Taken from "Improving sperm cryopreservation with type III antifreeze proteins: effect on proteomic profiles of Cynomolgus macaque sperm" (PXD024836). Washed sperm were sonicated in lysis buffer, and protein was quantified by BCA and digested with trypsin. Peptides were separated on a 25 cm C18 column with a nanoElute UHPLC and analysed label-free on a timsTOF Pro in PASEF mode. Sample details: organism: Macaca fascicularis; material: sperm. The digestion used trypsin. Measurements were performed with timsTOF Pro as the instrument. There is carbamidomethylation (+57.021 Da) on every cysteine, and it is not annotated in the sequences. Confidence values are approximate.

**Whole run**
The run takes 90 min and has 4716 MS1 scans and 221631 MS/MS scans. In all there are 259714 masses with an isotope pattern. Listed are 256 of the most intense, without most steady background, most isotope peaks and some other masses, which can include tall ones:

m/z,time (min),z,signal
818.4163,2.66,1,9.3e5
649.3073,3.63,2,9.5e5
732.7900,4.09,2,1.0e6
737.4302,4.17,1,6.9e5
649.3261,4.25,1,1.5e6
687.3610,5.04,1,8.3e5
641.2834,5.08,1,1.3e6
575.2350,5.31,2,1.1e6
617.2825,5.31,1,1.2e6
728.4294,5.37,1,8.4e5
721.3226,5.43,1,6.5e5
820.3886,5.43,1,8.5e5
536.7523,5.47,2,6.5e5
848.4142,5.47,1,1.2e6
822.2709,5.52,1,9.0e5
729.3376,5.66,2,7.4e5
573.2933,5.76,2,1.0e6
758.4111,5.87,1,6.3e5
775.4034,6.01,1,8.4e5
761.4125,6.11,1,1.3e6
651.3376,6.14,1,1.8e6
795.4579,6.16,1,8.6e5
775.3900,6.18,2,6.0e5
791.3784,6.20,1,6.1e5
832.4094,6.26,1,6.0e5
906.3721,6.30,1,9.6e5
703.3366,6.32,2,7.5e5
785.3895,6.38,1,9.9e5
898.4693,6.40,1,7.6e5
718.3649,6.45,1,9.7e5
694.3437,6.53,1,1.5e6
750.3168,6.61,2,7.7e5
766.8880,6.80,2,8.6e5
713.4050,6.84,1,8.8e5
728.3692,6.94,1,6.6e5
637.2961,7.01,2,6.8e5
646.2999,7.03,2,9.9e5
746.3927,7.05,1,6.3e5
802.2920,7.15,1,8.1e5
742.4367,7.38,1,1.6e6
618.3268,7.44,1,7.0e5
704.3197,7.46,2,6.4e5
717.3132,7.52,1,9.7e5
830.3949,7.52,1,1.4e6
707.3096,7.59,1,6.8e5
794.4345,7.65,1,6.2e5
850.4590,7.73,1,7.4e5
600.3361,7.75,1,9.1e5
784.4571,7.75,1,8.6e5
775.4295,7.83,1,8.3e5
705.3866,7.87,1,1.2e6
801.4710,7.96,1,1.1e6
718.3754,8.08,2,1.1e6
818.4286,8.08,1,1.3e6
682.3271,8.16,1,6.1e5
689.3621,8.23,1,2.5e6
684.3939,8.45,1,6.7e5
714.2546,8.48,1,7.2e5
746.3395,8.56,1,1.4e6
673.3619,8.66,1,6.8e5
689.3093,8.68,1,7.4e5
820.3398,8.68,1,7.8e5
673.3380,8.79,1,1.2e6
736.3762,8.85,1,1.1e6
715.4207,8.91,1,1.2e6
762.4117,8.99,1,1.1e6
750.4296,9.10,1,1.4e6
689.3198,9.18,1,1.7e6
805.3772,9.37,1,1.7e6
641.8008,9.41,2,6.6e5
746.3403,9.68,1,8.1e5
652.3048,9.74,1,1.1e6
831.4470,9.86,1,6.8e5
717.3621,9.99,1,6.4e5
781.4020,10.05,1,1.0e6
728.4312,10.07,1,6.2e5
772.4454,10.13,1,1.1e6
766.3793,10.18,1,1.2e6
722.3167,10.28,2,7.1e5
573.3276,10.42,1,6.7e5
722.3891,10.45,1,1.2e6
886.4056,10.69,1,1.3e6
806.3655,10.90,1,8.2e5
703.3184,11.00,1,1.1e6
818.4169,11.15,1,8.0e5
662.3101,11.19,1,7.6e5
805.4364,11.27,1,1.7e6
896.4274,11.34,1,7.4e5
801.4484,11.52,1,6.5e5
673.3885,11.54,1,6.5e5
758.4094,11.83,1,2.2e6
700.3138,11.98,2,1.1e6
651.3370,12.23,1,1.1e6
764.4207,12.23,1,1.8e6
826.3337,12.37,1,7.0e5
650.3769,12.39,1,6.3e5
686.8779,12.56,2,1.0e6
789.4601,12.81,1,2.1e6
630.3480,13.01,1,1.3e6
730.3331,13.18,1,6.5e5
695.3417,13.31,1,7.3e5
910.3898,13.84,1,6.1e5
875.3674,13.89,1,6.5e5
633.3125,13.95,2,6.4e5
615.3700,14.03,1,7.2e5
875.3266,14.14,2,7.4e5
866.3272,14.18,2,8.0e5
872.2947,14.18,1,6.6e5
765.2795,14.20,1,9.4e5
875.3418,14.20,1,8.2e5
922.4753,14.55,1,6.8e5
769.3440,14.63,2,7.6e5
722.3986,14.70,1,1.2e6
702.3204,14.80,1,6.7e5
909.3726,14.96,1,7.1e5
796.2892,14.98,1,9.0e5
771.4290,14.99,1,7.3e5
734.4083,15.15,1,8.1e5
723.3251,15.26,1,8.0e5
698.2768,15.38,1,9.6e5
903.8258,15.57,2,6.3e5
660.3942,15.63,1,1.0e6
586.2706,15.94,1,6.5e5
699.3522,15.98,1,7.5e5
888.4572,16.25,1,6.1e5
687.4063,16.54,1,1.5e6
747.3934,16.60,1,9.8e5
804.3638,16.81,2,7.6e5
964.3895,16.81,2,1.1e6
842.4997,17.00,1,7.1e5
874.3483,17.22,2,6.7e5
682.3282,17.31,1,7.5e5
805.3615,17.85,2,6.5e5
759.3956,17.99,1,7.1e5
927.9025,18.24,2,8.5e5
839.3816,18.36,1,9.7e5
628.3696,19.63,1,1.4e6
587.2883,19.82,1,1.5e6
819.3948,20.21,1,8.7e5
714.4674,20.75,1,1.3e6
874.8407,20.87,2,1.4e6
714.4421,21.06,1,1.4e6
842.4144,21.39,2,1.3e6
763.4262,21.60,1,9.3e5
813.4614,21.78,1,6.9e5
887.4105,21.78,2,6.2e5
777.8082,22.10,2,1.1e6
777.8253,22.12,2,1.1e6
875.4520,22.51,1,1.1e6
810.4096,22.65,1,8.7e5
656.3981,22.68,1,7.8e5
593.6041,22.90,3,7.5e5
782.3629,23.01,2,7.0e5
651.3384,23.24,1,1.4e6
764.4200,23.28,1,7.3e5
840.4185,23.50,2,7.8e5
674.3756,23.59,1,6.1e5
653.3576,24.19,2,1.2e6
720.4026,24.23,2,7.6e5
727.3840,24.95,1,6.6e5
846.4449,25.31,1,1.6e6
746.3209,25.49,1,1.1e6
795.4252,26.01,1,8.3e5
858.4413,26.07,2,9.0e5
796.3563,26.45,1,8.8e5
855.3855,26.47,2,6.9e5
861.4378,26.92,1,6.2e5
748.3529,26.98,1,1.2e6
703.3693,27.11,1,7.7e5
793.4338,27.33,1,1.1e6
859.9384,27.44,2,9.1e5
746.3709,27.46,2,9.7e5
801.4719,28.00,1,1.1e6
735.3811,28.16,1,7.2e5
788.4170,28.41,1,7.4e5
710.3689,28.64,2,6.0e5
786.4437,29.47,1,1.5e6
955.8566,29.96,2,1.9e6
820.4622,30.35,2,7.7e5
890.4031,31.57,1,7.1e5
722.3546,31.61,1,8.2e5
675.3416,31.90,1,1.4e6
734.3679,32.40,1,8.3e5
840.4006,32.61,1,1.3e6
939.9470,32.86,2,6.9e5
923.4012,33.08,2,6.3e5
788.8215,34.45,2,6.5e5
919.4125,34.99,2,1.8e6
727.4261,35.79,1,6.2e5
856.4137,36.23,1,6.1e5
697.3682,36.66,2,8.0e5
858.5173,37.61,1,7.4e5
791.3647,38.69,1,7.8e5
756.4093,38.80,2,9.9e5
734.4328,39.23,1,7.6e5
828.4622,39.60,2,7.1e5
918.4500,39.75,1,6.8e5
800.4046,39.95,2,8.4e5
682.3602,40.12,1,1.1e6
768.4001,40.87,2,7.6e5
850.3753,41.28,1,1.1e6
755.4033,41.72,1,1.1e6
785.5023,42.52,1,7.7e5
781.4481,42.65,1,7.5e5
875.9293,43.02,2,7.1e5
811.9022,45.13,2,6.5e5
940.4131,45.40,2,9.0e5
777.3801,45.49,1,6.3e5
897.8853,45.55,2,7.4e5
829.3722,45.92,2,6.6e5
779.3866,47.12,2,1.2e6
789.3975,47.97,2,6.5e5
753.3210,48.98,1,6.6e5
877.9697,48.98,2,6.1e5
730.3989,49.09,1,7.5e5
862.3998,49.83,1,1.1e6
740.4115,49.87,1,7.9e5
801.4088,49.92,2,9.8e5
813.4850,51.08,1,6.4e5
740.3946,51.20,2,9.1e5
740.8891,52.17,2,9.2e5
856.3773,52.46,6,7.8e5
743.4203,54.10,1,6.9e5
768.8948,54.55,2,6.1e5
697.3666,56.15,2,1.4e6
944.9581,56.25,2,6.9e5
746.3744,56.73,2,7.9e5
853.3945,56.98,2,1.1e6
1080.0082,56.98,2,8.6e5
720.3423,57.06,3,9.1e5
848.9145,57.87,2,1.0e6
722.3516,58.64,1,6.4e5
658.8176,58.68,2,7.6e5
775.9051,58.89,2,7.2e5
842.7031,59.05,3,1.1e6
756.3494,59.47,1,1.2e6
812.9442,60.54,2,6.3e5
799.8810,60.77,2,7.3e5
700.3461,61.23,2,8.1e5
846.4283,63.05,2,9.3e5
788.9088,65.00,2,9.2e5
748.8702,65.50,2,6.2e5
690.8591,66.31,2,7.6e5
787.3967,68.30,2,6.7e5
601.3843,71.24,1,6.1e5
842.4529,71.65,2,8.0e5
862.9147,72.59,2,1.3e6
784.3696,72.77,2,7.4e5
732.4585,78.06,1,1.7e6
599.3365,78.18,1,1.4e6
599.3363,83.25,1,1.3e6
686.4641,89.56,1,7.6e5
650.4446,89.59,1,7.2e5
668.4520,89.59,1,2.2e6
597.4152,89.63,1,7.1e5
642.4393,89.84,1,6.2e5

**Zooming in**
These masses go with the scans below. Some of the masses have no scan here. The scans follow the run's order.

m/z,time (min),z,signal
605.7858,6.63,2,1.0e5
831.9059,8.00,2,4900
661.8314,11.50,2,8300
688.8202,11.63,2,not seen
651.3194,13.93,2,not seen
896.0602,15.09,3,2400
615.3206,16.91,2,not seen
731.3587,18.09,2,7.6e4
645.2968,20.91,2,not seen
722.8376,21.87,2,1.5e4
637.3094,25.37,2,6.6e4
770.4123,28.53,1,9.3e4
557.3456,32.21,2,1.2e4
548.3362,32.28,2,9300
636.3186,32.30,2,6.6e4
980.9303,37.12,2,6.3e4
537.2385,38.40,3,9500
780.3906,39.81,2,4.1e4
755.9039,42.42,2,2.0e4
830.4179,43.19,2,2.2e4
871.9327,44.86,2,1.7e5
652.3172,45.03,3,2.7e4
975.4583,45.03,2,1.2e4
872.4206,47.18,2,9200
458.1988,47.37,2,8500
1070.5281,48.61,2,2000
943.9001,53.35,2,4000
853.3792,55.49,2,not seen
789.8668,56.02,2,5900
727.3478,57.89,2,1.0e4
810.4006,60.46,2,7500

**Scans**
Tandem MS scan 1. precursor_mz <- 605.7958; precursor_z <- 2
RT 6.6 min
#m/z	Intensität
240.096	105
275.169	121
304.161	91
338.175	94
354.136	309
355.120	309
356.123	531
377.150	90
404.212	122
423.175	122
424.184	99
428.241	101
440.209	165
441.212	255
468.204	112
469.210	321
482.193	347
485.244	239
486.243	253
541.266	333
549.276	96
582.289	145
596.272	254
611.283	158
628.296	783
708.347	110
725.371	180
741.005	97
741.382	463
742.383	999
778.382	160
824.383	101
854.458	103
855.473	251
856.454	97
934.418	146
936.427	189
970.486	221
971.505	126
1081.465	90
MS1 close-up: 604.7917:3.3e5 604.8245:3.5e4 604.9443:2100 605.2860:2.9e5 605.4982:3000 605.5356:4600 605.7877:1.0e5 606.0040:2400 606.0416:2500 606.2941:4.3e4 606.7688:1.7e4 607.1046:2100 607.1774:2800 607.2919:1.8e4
What each peak is: none
Peptide call: none found

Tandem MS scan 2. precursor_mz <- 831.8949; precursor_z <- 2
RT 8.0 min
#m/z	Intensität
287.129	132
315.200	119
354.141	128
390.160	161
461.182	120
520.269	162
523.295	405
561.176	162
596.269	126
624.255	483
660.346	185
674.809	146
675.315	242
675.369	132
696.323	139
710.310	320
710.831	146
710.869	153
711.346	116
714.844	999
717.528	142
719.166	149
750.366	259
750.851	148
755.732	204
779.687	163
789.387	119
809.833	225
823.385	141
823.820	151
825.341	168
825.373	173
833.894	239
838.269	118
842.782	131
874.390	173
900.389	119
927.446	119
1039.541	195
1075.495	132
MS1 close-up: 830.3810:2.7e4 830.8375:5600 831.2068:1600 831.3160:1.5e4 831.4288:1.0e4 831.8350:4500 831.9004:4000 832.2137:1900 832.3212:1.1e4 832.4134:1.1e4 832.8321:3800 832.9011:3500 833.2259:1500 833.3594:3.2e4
What each peak is: 315.200 -> y3, 390.160 -> internal PYE, 520.269 -> y9^2, 523.295 -> y5, 596.269 -> a5, 624.255 -> b5, 660.346 -> y6, 674.809 -> b11^2, 710.310 -> b12^2, 714.844 -> y12^2, 750.366 -> y13^2, 789.387 -> y7, 823.385 -> prec-NH3^2, 874.390 -> b7, 1039.541 -> y9
Peptide call: YAPYELHEHHAAPK - high

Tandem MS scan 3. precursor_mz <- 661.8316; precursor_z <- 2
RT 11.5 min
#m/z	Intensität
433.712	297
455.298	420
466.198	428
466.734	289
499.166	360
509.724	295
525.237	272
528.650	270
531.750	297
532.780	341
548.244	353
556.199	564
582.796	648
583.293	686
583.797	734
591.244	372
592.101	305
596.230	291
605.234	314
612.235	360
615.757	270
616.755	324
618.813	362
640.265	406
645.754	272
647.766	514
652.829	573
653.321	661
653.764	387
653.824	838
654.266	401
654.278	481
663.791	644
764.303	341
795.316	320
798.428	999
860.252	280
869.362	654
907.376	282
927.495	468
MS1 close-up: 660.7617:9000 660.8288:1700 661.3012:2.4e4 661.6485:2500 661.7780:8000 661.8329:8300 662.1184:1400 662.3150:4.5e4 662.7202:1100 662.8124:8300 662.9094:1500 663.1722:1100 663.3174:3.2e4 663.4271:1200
What each peak is: 466.198 -> internal HQEA, 525.237 -> b5, 582.796 -> y11^2, 583.293 -> y11^2+i, 583.797 -> y11^2+2i, 652.829 -> prec-H2O^2, 653.321 -> prec-NH3^2, 653.824 -> prec-NH3^2+i, 654.278 -> b6, 795.316 -> b8-NH3, 798.428 -> y8, 869.362 -> b9
Peptide call: SATHQEASGPPLK - low

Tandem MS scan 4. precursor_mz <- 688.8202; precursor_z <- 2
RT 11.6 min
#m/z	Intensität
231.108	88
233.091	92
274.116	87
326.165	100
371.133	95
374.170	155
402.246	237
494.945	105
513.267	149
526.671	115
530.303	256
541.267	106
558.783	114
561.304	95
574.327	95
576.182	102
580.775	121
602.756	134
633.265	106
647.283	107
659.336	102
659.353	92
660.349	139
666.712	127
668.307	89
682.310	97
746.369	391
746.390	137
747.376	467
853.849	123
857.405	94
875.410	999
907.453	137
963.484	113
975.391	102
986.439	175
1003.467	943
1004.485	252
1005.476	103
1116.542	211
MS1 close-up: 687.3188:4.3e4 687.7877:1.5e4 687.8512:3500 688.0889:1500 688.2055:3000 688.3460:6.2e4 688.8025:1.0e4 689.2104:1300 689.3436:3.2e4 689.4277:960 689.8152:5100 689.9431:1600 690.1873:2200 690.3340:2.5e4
What each peak is: 233.091 -> a2, 374.170 -> b3, 402.246 -> y3, 513.267 -> y4-NH3, 530.303 -> y4, 558.783 -> y9^2, 659.353 -> y5, 746.369 -> y6, 857.405 -> y7-H2O, 875.410 -> y7, 975.391 -> b8, 986.439 -> y8-NH3, 1003.467 -> y8, 1116.542 -> y9
Peptide call: EMIQESEQQVR - high

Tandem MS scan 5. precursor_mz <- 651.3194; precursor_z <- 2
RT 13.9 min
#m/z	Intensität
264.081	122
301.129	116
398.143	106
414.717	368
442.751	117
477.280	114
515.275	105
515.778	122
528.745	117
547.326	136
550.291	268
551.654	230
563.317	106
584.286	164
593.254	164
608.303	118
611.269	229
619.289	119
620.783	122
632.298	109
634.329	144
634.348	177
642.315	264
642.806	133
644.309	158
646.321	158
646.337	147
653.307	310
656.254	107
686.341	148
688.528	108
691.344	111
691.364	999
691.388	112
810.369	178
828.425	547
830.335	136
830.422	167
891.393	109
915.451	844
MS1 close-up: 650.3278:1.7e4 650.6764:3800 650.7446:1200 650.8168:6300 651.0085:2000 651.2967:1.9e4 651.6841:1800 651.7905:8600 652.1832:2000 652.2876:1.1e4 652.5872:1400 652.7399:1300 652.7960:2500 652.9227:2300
What each peak is: 414.717 -> y8^2, 550.291 -> y11^2, 563.317 -> y5, 593.254 -> b6-H2O, 611.269 -> b6, 634.348 -> y6, 642.315 -> prec-H2O^2, 642.806 -> prec-NH3^2, 691.364 -> y7, 828.425 -> y8, 915.451 -> y9
Peptide call: SDAISHGASTSLR - high

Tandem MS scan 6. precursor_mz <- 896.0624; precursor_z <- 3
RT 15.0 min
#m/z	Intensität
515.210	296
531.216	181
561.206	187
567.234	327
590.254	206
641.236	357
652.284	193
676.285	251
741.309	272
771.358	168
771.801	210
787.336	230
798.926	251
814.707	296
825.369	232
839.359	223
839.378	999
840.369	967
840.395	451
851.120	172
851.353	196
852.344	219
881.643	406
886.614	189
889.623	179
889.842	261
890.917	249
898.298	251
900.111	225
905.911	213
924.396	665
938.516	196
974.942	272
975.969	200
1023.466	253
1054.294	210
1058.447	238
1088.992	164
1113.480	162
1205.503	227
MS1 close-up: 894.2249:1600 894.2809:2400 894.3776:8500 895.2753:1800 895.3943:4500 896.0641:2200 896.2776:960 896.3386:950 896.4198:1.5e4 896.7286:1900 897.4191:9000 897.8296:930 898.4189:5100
What each peak is: 515.210 -> y9-NH3^2, 567.234 -> y10^2, 641.236 -> b5, 676.285 -> y12^2, 787.336 -> y7, 839.378 -> b7, 924.396 -> y17^2, 1023.466 -> y19^2
Peptide call: SQCHQVVPPQSSFASCVHGQCGTK - low

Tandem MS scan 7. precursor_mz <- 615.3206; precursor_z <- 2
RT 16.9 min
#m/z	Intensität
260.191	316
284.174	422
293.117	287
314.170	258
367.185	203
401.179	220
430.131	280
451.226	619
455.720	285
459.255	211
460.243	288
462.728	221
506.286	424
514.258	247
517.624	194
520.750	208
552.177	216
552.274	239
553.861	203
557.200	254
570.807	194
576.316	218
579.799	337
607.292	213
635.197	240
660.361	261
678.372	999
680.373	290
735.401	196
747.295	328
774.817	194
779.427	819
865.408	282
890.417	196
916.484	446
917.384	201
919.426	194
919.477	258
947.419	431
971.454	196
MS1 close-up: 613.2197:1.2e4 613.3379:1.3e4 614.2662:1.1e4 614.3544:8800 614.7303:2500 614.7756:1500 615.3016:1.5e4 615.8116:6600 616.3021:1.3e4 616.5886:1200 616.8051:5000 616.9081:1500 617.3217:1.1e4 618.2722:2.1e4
What each peak is: 314.170 -> b3, 451.226 -> b4, 506.286 -> y9-H2O^2, 552.274 -> b5, 570.807 -> y10-H2O^2, 678.372 -> y6, 779.427 -> y7, 865.408 -> b8-H2O, 916.484 -> y8
Peptide call: AEIHTPYASLK - fairly high

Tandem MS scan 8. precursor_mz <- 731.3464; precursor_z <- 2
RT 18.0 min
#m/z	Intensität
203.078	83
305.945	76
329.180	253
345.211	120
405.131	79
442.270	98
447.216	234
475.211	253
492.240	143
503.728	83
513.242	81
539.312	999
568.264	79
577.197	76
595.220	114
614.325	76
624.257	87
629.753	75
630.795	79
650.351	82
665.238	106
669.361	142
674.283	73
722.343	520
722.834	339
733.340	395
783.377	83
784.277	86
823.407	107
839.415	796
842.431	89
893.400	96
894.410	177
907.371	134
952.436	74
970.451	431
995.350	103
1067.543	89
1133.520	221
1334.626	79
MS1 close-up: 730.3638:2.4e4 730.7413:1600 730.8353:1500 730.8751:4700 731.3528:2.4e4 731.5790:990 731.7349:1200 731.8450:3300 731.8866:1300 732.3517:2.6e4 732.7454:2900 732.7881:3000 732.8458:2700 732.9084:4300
What each peak is: 329.180 -> b3, 345.211 -> y3, 475.211 -> b4-NH3, 492.240 -> b4, 539.312 -> y5, 650.351 -> y6-H2O, 722.343 -> prec-H2O^2, 722.834 -> prec-NH3^2, 839.415 -> y8, 952.436 -> y9-H2O, 970.451 -> y9, 1133.520 -> y10
Peptide call: QSLYMGNEPPPTK - high

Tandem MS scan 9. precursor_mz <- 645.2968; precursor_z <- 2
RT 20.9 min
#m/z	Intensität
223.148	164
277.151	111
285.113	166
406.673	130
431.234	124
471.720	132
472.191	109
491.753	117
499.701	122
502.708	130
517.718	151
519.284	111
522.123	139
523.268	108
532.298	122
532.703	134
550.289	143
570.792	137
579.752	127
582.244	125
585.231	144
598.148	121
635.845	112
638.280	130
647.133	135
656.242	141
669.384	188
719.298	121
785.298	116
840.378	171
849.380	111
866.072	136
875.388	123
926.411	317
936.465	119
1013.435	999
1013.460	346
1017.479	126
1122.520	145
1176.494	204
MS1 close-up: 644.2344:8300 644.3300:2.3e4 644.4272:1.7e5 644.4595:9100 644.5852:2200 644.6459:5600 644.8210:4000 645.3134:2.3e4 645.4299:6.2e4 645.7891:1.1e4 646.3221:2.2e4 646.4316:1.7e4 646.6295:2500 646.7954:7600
What each peak is: 277.151 -> b2, 550.289 -> y4, 579.752 -> y10-H2O^2, 926.411 -> y8, 1013.460 -> y9, 1176.494 -> y10
Peptide call: IYSSDSSFEVR - fairly high

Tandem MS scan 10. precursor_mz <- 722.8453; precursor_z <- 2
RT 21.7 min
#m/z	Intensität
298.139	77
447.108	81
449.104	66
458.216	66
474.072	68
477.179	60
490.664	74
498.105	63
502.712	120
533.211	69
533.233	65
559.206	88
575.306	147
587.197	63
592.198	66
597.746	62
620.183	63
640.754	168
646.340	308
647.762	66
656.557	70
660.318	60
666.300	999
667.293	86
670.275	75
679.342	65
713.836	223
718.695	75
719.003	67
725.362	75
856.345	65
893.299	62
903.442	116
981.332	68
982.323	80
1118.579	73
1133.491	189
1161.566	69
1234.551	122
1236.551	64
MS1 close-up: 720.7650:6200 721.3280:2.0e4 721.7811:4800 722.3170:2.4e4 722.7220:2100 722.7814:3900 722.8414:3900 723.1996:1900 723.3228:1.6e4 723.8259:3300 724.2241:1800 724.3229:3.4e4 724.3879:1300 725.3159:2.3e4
What each peak is: 575.306 -> y5, 646.340 -> y6, 666.300 -> y12^2, 713.836 -> prec-H2O^2, 903.442 -> y8, 1133.491 -> y10, 1234.551 -> y11
Peptide call: IPTDDEQATGLER - high

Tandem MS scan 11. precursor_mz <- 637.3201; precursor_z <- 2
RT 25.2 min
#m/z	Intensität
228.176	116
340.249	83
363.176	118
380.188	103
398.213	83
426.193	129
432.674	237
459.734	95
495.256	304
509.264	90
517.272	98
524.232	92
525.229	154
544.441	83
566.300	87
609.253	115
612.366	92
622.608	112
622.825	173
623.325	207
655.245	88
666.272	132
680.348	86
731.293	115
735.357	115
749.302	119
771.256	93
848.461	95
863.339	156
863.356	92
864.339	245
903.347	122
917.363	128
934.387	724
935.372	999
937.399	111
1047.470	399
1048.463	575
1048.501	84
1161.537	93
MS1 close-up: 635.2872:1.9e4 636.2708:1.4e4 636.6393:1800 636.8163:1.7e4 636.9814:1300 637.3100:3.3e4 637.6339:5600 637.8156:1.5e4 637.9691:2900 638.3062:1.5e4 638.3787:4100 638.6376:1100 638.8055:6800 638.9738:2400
What each peak is: 524.232 -> y10^2, 609.253 -> y5, 666.272 -> y6, 731.293 -> y7-H2O, 749.302 -> y7, 863.356 -> y8, 917.363 -> y9-NH3, 934.387 -> y9, 1047.470 -> y10
Peptide call: ILIANT(-18.01)GMDTDK - fairly high

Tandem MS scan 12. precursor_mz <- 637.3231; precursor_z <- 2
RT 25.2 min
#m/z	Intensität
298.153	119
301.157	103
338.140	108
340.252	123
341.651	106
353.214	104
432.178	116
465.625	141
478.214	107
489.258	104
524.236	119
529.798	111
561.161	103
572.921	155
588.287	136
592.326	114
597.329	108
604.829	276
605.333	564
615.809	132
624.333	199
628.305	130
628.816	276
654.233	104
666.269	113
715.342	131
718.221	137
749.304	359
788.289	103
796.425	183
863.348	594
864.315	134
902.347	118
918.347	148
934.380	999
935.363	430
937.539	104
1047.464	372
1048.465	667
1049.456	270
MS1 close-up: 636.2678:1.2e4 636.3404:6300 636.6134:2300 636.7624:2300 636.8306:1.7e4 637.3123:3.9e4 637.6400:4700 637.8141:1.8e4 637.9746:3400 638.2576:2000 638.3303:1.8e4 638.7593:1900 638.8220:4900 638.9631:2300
Same precursor as scan 11 and at about the same time. The peaks in common include that scan's y6, y7, y8, y9, y10 and y10^2.
What each peak is: 340.252 -> b3, 432.178 -> y8^2, 478.214 -> y4, 524.236 -> y10^2, 666.269 -> y6, 749.304 -> y7, 796.425 -> b8, 863.348 -> y8, 934.380 -> y9, 1047.464 -> y10
Peptide call: ILIANT(-18.01)GMDTDK - fairly high

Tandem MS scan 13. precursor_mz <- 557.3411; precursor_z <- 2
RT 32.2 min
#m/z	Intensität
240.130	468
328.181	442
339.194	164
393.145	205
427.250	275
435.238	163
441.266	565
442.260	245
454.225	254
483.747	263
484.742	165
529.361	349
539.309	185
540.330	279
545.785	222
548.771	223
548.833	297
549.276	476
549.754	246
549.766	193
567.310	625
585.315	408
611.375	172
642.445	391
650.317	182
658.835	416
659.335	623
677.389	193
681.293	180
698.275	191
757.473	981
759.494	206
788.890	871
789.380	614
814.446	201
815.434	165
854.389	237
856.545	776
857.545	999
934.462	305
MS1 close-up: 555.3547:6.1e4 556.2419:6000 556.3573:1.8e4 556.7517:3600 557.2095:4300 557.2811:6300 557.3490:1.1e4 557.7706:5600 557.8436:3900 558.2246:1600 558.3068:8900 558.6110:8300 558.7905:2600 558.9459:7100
What each peak is: 240.130 -> b2-H2O, 328.181 -> internal VDL, 339.194 -> b3-H2O, 427.250 -> internal VDLV, 441.266 -> internal DLVL, 454.225 -> b4-H2O, 529.361 -> y5, 548.833 -> prec-NH3^2, 567.310 -> b5-H2O, 585.315 -> b5, 642.445 -> y6, 757.473 -> y7, 856.545 -> y8
Peptide call: EKVDLVLLGK - fairly high

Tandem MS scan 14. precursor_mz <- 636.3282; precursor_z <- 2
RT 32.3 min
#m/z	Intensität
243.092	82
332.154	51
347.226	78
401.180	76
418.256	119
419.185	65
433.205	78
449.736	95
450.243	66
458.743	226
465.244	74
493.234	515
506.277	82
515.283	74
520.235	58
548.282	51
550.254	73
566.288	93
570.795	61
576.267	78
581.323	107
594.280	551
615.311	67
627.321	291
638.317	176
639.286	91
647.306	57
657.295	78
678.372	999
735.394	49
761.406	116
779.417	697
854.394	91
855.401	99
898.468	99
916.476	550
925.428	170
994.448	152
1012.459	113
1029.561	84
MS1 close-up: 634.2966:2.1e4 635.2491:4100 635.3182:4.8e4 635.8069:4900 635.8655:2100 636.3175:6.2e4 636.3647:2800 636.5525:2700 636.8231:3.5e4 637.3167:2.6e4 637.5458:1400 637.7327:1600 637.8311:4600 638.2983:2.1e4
Against scan 7, this peptide measures about 42.02 Da heavier. Recurring here: scan 7's y6, y7 and y8. Moved by the same mass: that scan's b4 to 493.234, b5 to 594.280.
What each peak is: 243.092 -> b2, 332.154 -> internal PYA, 347.226 -> y3, 418.256 -> y4, 419.185 -> internal PYAS, 433.205 -> internal TPYA, 449.736 -> y8-H2O^2, 458.743 -> y8^2, 493.234 -> b4, 506.277 -> y9-H2O^2, 515.283 -> y9^2, 566.288 -> a5, 570.795 -> y10-H2O^2, 576.267 -> b5-H2O, 581.323 -> y5, 594.280 -> b5, 627.321 -> prec-H2O^2, 678.372 -> y6, 761.406 -> y7-H2O, 779.417 -> y7, 854.394 -> b7, 855.401 -> b7+i, 898.468 -> y8-H2O, 916.476 -> y8, 925.428 -> b8, 994.448 -> b9-H2O, 1012.459 -> b9, 1029.561 -> y9
Peptide call: (+42.01)-AEIHTPYASLK - high

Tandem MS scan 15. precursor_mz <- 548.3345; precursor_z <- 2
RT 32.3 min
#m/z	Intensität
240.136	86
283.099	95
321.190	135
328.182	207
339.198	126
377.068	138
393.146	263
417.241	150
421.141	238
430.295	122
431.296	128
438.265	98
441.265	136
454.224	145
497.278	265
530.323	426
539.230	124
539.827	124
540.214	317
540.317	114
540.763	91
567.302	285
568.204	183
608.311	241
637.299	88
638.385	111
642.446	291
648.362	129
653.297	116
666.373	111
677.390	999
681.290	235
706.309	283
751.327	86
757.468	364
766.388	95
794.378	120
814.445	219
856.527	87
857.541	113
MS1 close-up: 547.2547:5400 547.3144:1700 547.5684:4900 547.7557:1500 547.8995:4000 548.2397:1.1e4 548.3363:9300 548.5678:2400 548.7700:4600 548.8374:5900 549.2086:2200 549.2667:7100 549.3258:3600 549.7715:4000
What each peak is: 321.190 -> b3-H2O, 328.182 -> internal VDL, 339.198 -> b3, 430.295 -> y4, 441.265 -> internal DLVL, 454.224 -> b4, 539.827 -> prec-NH3^2, 567.302 -> b5, 642.446 -> y6, 648.362 -> b6-H2O, 666.373 -> b6, 757.468 -> y7
Peptide call: (-18.01)-EKVDLVLLGK - very low

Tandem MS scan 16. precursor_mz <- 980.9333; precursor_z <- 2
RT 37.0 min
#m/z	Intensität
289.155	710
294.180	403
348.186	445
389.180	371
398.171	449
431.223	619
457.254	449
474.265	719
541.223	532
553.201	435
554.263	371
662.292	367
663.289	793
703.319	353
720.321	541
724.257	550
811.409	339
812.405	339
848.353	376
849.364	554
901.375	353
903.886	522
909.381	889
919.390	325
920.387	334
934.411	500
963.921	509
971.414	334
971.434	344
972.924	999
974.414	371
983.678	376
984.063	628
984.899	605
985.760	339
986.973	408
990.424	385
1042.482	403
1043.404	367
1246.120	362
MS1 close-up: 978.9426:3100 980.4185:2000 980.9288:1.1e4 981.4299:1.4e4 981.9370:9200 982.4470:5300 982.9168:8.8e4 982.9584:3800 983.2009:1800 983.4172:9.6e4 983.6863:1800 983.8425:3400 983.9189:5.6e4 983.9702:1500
What each peak is: 289.155 -> y2, 348.186 -> internal LYA, 431.223 -> b4, 662.292 -> b6, 811.409 -> y8, 848.353 -> b8, 901.375 -> b9-H2O, 903.886 -> y17^2, 919.390 -> b9, 920.387 -> b9+i, 971.434 -> y9, 990.424 -> b10, 1042.482 -> y10
Peptide call: PGLYACGEAACASVHGANR - fairly high

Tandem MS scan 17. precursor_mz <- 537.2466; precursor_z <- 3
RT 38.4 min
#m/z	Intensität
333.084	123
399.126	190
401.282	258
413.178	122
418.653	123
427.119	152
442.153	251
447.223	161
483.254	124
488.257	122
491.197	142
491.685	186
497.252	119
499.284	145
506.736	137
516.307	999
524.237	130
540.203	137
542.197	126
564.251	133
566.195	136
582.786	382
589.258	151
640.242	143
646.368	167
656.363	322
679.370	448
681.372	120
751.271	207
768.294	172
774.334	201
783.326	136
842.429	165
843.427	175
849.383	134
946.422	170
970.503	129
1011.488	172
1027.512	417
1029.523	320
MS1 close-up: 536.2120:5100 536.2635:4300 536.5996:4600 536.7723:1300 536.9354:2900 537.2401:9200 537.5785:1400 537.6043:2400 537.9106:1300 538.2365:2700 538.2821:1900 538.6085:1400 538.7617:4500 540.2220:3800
What each peak is: 333.084 -> b3, 401.282 -> y3, 442.153 -> internal YYD, 499.284 -> y4-NH3, 516.307 -> y4, 582.786 -> y9^2, 640.242 -> b6, 679.370 -> y5, 751.271 -> b7-NH3, 768.294 -> b7, 842.429 -> y6, 843.427 -> y6+i, 1027.512 -> y8
Peptide call: CGDIHGQYYDLLR - high

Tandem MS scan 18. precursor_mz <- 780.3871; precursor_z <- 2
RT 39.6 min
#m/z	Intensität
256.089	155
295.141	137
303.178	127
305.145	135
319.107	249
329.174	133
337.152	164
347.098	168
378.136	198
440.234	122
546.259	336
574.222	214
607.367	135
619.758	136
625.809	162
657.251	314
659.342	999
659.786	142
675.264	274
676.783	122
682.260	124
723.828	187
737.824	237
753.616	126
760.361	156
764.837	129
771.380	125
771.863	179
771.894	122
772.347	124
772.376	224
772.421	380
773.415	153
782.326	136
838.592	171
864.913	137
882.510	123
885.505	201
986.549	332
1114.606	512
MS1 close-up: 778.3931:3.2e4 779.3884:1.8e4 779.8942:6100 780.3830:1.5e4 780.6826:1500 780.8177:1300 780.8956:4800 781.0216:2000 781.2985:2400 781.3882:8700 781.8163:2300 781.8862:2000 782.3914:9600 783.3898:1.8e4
What each peak is: 303.178 -> y2, 319.107 -> a3, 347.098 -> b3, 546.259 -> y4, 574.222 -> b5, 657.251 -> b6-H2O, 659.342 -> y5, 675.264 -> b6, 771.380 -> prec-H2O^2, 771.863 -> prec-NH3^2, 772.421 -> y6, 885.505 -> y7, 986.549 -> y8, 1114.606 -> y9
Peptide call: ADCVQTLLLDQQR - high

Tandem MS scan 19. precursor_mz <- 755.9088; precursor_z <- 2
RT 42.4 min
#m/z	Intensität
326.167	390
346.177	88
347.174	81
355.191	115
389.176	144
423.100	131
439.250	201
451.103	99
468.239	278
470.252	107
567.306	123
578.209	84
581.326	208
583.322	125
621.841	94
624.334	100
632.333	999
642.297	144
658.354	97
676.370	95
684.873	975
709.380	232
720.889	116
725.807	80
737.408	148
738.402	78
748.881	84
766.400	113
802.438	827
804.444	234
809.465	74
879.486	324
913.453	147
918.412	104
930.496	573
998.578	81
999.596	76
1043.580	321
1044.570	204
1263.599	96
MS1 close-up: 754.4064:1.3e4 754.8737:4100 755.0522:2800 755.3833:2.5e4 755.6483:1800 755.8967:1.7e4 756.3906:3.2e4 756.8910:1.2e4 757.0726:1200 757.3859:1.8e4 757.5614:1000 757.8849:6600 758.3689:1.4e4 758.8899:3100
What each peak is: 326.167 -> internal PEV, 355.191 -> y3-NH3, 389.176 -> internal PYQ, 439.250 -> internal PEVL, 468.239 -> b5, 567.306 -> internal PEVLQ, 581.326 -> b6, 632.333 -> y5, 684.873 -> y12^2, 709.380 -> b7, 766.400 -> b8, 802.438 -> y7, 879.486 -> b9, 930.496 -> y8, 1043.580 -> y9
Peptide call: AAPEVLQGIPYQPK - fairly high

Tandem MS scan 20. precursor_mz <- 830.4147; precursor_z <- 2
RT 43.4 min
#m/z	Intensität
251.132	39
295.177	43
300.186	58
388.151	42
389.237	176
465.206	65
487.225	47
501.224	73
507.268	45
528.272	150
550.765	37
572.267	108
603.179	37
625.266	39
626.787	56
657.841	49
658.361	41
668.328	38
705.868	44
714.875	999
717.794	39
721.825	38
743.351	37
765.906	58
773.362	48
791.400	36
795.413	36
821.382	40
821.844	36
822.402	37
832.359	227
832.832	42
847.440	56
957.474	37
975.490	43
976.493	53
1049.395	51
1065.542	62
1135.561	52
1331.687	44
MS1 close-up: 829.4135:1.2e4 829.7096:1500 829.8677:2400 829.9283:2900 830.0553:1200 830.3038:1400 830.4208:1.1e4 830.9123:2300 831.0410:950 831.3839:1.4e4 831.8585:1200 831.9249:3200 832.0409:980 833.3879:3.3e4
What each peak is: 388.151 -> b5, 389.237 -> y3, 501.224 -> b6, 572.267 -> b7, 795.413 -> b9-H2O, 847.440 -> y7, 957.474 -> y8-H2O, 975.490 -> y8
Peptide call: DAGGSIAIQEESIIEK - fairly high

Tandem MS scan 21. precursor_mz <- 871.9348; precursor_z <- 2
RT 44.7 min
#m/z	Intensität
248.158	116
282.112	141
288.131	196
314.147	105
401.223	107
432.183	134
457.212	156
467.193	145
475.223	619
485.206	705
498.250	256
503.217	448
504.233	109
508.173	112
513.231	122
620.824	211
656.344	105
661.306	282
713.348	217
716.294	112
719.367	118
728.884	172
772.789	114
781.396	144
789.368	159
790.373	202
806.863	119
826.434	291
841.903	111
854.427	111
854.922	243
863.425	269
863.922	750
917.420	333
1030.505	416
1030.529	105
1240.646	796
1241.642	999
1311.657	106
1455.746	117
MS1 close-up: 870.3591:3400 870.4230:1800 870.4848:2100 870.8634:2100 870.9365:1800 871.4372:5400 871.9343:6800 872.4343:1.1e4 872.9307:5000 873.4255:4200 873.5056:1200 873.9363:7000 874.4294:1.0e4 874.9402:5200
What each peak is: 248.158 -> y2, 288.131 -> b2, 432.183 -> b4, 475.223 -> a5, 485.206 -> b5-H2O, 498.250 -> y4, 503.217 -> b5, 620.824 -> y10^2, 656.344 -> y11^2, 661.306 -> y5, 713.348 -> b7, 719.367 -> y13-H2O^2, 789.368 -> y6, 826.434 -> b8, 863.425 -> prec-NH3^2, 917.420 -> y7, 1030.505 -> y8, 1240.646 -> y10, 1241.642 -> y10+i, 1311.657 -> y11, 1455.746 -> y13
Peptide call: WTGSAPILQQYYSTK - high

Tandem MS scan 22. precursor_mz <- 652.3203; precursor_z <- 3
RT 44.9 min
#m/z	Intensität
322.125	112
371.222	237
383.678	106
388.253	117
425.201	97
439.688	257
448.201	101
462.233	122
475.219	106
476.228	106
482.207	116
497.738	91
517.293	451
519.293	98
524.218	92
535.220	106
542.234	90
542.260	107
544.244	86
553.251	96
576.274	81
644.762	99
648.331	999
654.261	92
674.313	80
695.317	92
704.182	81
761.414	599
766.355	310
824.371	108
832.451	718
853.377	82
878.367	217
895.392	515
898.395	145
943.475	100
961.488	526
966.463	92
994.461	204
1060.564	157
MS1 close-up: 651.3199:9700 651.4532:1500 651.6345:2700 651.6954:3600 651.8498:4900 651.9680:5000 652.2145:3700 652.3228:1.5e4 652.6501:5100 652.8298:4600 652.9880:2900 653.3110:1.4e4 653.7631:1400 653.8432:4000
What each peak is: 371.222 -> y3-NH3, 383.678 -> b7^2, 388.253 -> y3, 439.688 -> b8-NH3^2, 448.201 -> b8^2, 497.738 -> b9^2, 517.293 -> y4, 524.218 -> b5, 553.251 -> b10-H2O^2, 648.331 -> y5, 695.317 -> b6, 761.414 -> y6, 766.355 -> b7, 832.451 -> y7, 878.367 -> b8-NH3, 895.392 -> b8, 943.475 -> y8-H2O, 961.488 -> y8, 966.463 -> a9, 994.461 -> b9, 1060.564 -> y9
Peptide call: SGNQHK(+43.01)AEVEAIMEQLK - fairly high

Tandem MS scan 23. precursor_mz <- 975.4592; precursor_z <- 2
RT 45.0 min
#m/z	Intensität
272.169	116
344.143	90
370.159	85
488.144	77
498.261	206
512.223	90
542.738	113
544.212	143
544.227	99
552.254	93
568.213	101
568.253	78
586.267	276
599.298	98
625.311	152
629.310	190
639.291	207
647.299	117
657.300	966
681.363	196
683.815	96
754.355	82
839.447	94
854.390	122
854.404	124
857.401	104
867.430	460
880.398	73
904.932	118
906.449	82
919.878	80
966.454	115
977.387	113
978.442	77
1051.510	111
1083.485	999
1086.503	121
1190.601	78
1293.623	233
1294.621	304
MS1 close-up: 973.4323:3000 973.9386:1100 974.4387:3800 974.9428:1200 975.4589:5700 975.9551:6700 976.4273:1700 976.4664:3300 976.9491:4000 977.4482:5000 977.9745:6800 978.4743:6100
What each peak is: 272.169 -> y2, 344.143 -> internal LDD, 498.261 -> y4, 568.253 -> b5-H2O, 586.267 -> b5, 629.310 -> a6, 639.291 -> b6-H2O, 657.300 -> b6, 754.355 -> b7, 839.447 -> a8, 854.404 -> y15^2, 857.401 -> y7, 867.430 -> b8, 966.454 -> prec-H2O^2, 1083.485 -> y9, 1293.623 -> y11, 1294.621 -> y11+i
Peptide call: LELDDAPLPEEETPEPR - high

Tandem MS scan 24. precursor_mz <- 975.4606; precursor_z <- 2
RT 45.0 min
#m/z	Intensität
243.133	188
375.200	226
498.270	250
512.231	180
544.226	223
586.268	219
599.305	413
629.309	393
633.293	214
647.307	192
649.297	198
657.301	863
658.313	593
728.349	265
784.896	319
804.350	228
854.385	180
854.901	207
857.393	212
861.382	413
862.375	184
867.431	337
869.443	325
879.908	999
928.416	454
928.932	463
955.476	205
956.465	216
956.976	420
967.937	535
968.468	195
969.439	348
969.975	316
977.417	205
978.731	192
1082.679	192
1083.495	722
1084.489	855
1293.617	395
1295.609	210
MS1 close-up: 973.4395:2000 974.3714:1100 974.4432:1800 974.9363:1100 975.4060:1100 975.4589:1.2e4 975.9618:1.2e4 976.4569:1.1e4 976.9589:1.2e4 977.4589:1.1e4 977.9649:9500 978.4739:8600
The same precursor as scan 23 and at about the same time. Recurring here: scan 23's b5, b6, b8, y4, y7, y9, y11 and y15^2.
What each peak is: 243.133 -> b2, 498.270 -> y4, 586.268 -> b5, 599.305 -> y5, 629.309 -> a6, 647.307 -> y11^2, 657.301 -> b6, 728.349 -> y6, 854.385 -> y15^2, 857.393 -> y7, 867.431 -> b8, 1083.495 -> y9, 1084.489 -> y9+i, 1293.617 -> y11
Peptide call: LELDDAPLPEEETPEPR - high

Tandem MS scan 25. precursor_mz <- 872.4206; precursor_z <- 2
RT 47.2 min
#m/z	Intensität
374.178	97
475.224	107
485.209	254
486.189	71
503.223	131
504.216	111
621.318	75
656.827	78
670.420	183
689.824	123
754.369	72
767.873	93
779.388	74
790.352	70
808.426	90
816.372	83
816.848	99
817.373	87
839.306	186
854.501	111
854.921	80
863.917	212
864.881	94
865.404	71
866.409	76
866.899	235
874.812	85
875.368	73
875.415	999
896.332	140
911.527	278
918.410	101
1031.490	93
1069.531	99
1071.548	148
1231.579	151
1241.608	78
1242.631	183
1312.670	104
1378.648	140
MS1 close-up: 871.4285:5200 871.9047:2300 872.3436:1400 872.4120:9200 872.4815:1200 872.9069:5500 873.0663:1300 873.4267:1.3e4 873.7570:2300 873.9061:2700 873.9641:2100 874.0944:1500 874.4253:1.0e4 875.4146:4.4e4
Against scan 21, the neutral mass is about 0.97 Da heavier. Recurring here: scan 21's b5. Shifted by that mass, divided by the ion's charge: that scan's y6 to 790.352, y7 to 918.410, y8 to 1031.490, y10 to 1241.608, y10^2 to 621.318.
What each peak is: 475.224 -> a5, 485.209 -> b5-H2O, 503.223 -> b5, 621.318 -> y10^2, 656.827 -> y11^2, 779.388 -> y14^2, 790.352 -> y6, 808.426 -> b8-H2O, 863.917 -> prec-NH3^2, 918.410 -> y7, 1031.490 -> y8, 1241.608 -> y10, 1312.670 -> y11
Peptide call: WTGSAPILQQ(+0.98)YYSTK - medium; or WTGSAPILQ(+0.98)QYYSTK - very low
The site of the modification is ambiguous.

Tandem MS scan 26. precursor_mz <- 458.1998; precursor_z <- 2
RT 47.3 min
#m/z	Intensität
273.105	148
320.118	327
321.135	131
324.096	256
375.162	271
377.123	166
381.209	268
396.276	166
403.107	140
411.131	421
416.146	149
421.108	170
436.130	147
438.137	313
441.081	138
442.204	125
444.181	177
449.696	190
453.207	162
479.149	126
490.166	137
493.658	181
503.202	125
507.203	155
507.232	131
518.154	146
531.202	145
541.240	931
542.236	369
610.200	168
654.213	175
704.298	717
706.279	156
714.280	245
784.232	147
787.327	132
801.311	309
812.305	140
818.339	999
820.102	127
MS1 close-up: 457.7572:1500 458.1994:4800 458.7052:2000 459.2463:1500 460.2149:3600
What each peak is: 375.162 -> b3, 381.209 -> y3, 411.131 -> internal YCS, 438.137 -> internal NYC, 541.240 -> y4, 704.298 -> y5, 801.311 -> y6-NH3, 818.339 -> y6
Peptide call: PNYCSFK - fairly high

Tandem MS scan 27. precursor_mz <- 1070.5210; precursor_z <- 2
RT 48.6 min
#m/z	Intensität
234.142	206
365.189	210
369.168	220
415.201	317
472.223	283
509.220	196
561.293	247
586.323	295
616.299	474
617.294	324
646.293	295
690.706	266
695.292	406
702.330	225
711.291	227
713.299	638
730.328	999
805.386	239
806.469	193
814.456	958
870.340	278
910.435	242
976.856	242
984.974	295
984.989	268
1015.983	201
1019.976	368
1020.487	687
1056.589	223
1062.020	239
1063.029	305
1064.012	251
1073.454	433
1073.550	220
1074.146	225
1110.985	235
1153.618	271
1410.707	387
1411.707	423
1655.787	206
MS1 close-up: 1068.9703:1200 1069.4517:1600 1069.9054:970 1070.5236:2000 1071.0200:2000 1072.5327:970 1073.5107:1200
What each peak is: 234.142 -> y2, 702.330 -> a7, 713.299 -> b7-NH3, 730.328 -> b7, 814.456 -> y8, 1056.589 -> y10, 1062.020 -> prec-NH3^2, 1153.618 -> y11, 1410.707 -> y13, 1411.707 -> y13+i
Peptide call: TANTVENPCPEIPGVDVISK - fairly high

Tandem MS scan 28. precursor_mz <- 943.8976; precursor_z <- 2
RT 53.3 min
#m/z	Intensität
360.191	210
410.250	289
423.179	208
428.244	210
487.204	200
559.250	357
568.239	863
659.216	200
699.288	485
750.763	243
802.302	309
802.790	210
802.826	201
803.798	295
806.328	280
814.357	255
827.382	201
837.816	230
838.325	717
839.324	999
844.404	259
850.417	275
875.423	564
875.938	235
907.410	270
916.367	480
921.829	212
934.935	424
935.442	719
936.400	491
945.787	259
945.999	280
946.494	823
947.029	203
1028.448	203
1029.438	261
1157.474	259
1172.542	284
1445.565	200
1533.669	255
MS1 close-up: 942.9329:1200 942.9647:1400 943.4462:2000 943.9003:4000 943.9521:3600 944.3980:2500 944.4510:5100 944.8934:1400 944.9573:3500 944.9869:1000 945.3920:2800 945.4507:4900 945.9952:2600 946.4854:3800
What each peak is: 559.250 -> b5, 568.239 -> y4, 699.288 -> y5, 802.302 -> y13^2, 837.816 -> y14^2, 1028.448 -> y8, 1157.474 -> y9
Peptide call: LVACDGNEIDTMFMDR - fairly high

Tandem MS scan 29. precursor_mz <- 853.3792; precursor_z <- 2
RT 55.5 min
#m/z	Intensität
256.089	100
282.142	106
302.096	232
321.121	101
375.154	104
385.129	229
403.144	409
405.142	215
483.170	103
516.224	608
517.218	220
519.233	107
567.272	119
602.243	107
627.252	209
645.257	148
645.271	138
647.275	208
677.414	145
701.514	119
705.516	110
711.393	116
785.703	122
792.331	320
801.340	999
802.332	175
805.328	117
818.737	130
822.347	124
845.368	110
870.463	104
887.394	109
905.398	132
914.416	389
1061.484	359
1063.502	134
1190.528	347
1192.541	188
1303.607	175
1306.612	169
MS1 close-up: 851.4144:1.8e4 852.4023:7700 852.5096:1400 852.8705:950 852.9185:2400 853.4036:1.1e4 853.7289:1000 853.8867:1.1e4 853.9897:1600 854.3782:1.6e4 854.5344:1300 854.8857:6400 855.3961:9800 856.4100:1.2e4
What each peak is: 256.089 -> b3-H2O, 302.096 -> internal DGE, 385.129 -> b4-H2O, 403.144 -> b4, 516.224 -> b5, 627.252 -> b6-H2O, 645.271 -> b6, 792.331 -> b7, 801.340 -> y7, 887.394 -> b8-H2O, 914.416 -> y8, 1061.484 -> y9, 1190.528 -> y10, 1303.607 -> y11
Peptide call: TDGEIEFISSMEGYK - fairly high

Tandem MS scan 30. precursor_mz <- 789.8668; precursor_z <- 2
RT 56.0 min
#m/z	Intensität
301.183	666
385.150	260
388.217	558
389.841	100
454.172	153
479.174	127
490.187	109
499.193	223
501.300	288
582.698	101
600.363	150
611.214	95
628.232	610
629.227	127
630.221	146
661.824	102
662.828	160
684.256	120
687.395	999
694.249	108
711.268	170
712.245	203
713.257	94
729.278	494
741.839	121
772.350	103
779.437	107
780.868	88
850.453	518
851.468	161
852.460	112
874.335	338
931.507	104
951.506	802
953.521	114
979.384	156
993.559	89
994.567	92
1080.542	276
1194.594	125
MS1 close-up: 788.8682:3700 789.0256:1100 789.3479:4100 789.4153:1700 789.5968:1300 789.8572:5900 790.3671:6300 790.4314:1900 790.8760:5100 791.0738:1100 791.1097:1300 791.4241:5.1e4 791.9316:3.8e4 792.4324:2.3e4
What each peak is: 301.183 -> y3, 385.150 -> b3, 388.217 -> y4, 499.193 -> b4, 501.300 -> y5, 600.363 -> y6, 611.214 -> b5-NH3, 628.232 -> b5, 687.395 -> y7, 711.268 -> b6-H2O, 712.245 -> b6-NH3, 729.278 -> b6, 780.868 -> prec-H2O^2, 850.453 -> y8, 874.335 -> b7-H2O, 951.506 -> y9, 979.384 -> b8, 1080.542 -> y10, 1194.594 -> y11
Peptide call: CLQ(-17.03)NETYSVLSPGK - medium

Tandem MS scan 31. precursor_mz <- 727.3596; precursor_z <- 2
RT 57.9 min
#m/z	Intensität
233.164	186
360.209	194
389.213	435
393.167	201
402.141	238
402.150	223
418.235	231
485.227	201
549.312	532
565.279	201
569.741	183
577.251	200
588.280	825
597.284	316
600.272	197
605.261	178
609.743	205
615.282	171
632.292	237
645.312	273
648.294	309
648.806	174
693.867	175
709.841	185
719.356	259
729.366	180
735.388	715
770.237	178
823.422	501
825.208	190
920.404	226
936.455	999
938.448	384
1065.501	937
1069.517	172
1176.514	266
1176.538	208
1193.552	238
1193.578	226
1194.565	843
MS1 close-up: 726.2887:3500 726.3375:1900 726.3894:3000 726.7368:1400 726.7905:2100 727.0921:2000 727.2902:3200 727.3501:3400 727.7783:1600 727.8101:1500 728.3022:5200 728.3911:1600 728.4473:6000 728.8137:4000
What each peak is: 233.164 -> a2, 389.213 -> b3, 418.235 -> y3-NH3, 549.312 -> y4, 588.280 -> y9-H2O^2, 597.284 -> y9^2, 615.282 -> b5-NH3, 632.292 -> b5, 645.312 -> y10-NH3^2, 735.388 -> y5, 936.455 -> y7, 1065.501 -> y8, 1176.538 -> y9-NH3, 1193.578 -> y9
Peptide call: FLQENSWNIFR - high

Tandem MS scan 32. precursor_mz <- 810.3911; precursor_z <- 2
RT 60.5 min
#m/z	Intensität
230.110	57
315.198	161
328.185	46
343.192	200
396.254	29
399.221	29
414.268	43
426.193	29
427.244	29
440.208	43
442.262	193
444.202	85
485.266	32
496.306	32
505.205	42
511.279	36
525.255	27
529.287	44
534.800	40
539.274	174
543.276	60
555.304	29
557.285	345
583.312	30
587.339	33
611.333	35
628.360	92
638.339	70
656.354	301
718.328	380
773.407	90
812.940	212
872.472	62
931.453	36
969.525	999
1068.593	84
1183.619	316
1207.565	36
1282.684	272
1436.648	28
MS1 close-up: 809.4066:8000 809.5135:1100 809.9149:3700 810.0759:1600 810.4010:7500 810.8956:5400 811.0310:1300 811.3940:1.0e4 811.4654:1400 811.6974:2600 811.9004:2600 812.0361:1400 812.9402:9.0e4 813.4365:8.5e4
What each peak is: 583.312 -> y5, 718.328 -> y12^2, 931.453 -> y8, 1207.565 -> y10
Peptide call: ALPMFESNFVQVTH - low

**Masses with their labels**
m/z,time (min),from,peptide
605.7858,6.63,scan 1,unknown
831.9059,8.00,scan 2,YAPYELHEHHAAPK
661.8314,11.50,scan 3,SATHQEASGPPLK (uncertain)
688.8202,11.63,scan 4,EMIQESEQQVR
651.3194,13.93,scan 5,SDAISHGASTSLR
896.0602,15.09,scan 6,SQCHQVVPPQSSFASCVHGQCGTK (uncertain)
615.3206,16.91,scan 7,AEIHTPYASLK
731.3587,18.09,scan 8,QSLYMGNEPPPTK
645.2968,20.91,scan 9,IYSSDSSFEVR
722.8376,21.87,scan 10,IPTDDEQATGLER
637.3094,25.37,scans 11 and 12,ILIANT(-18.01)GMDTDK
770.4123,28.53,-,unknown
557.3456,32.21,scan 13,EKVDLVLLGK
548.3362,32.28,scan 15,(-18.01)-EKVDLVLLGK (only a guess)
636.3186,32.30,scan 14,(+42.01)-AEIHTPYASLK
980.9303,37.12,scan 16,PGLYACGEAACASVHGANR
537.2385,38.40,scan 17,CGDIHGQYYDLLR
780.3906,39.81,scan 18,ADCVQTLLLDQQR
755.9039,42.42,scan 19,AAPEVLQGIPYQPK
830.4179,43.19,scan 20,DAGGSIAIQEESIIEK
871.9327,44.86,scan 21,WTGSAPILQQYYSTK
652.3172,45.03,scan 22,SGNQHK(+43.01)AEVEAIMEQLK
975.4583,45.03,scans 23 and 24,LELDDAPLPEEETPEPR
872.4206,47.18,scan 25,WTGSAPILQQ(+0.98)YYSTK (site uncertain)
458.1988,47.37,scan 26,PNYCSFK
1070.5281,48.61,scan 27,TANTVENPCPEIPGVDVISK
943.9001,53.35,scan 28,LVACDGNEIDTMFMDR
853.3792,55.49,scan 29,TDGEIEFISSMEGYK
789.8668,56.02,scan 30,CLQ(-17.03)NETYSVLSPGK (uncertain)
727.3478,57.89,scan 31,FLQENSWNIFR
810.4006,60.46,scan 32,ALPMFESNFVQVTH (uncertain)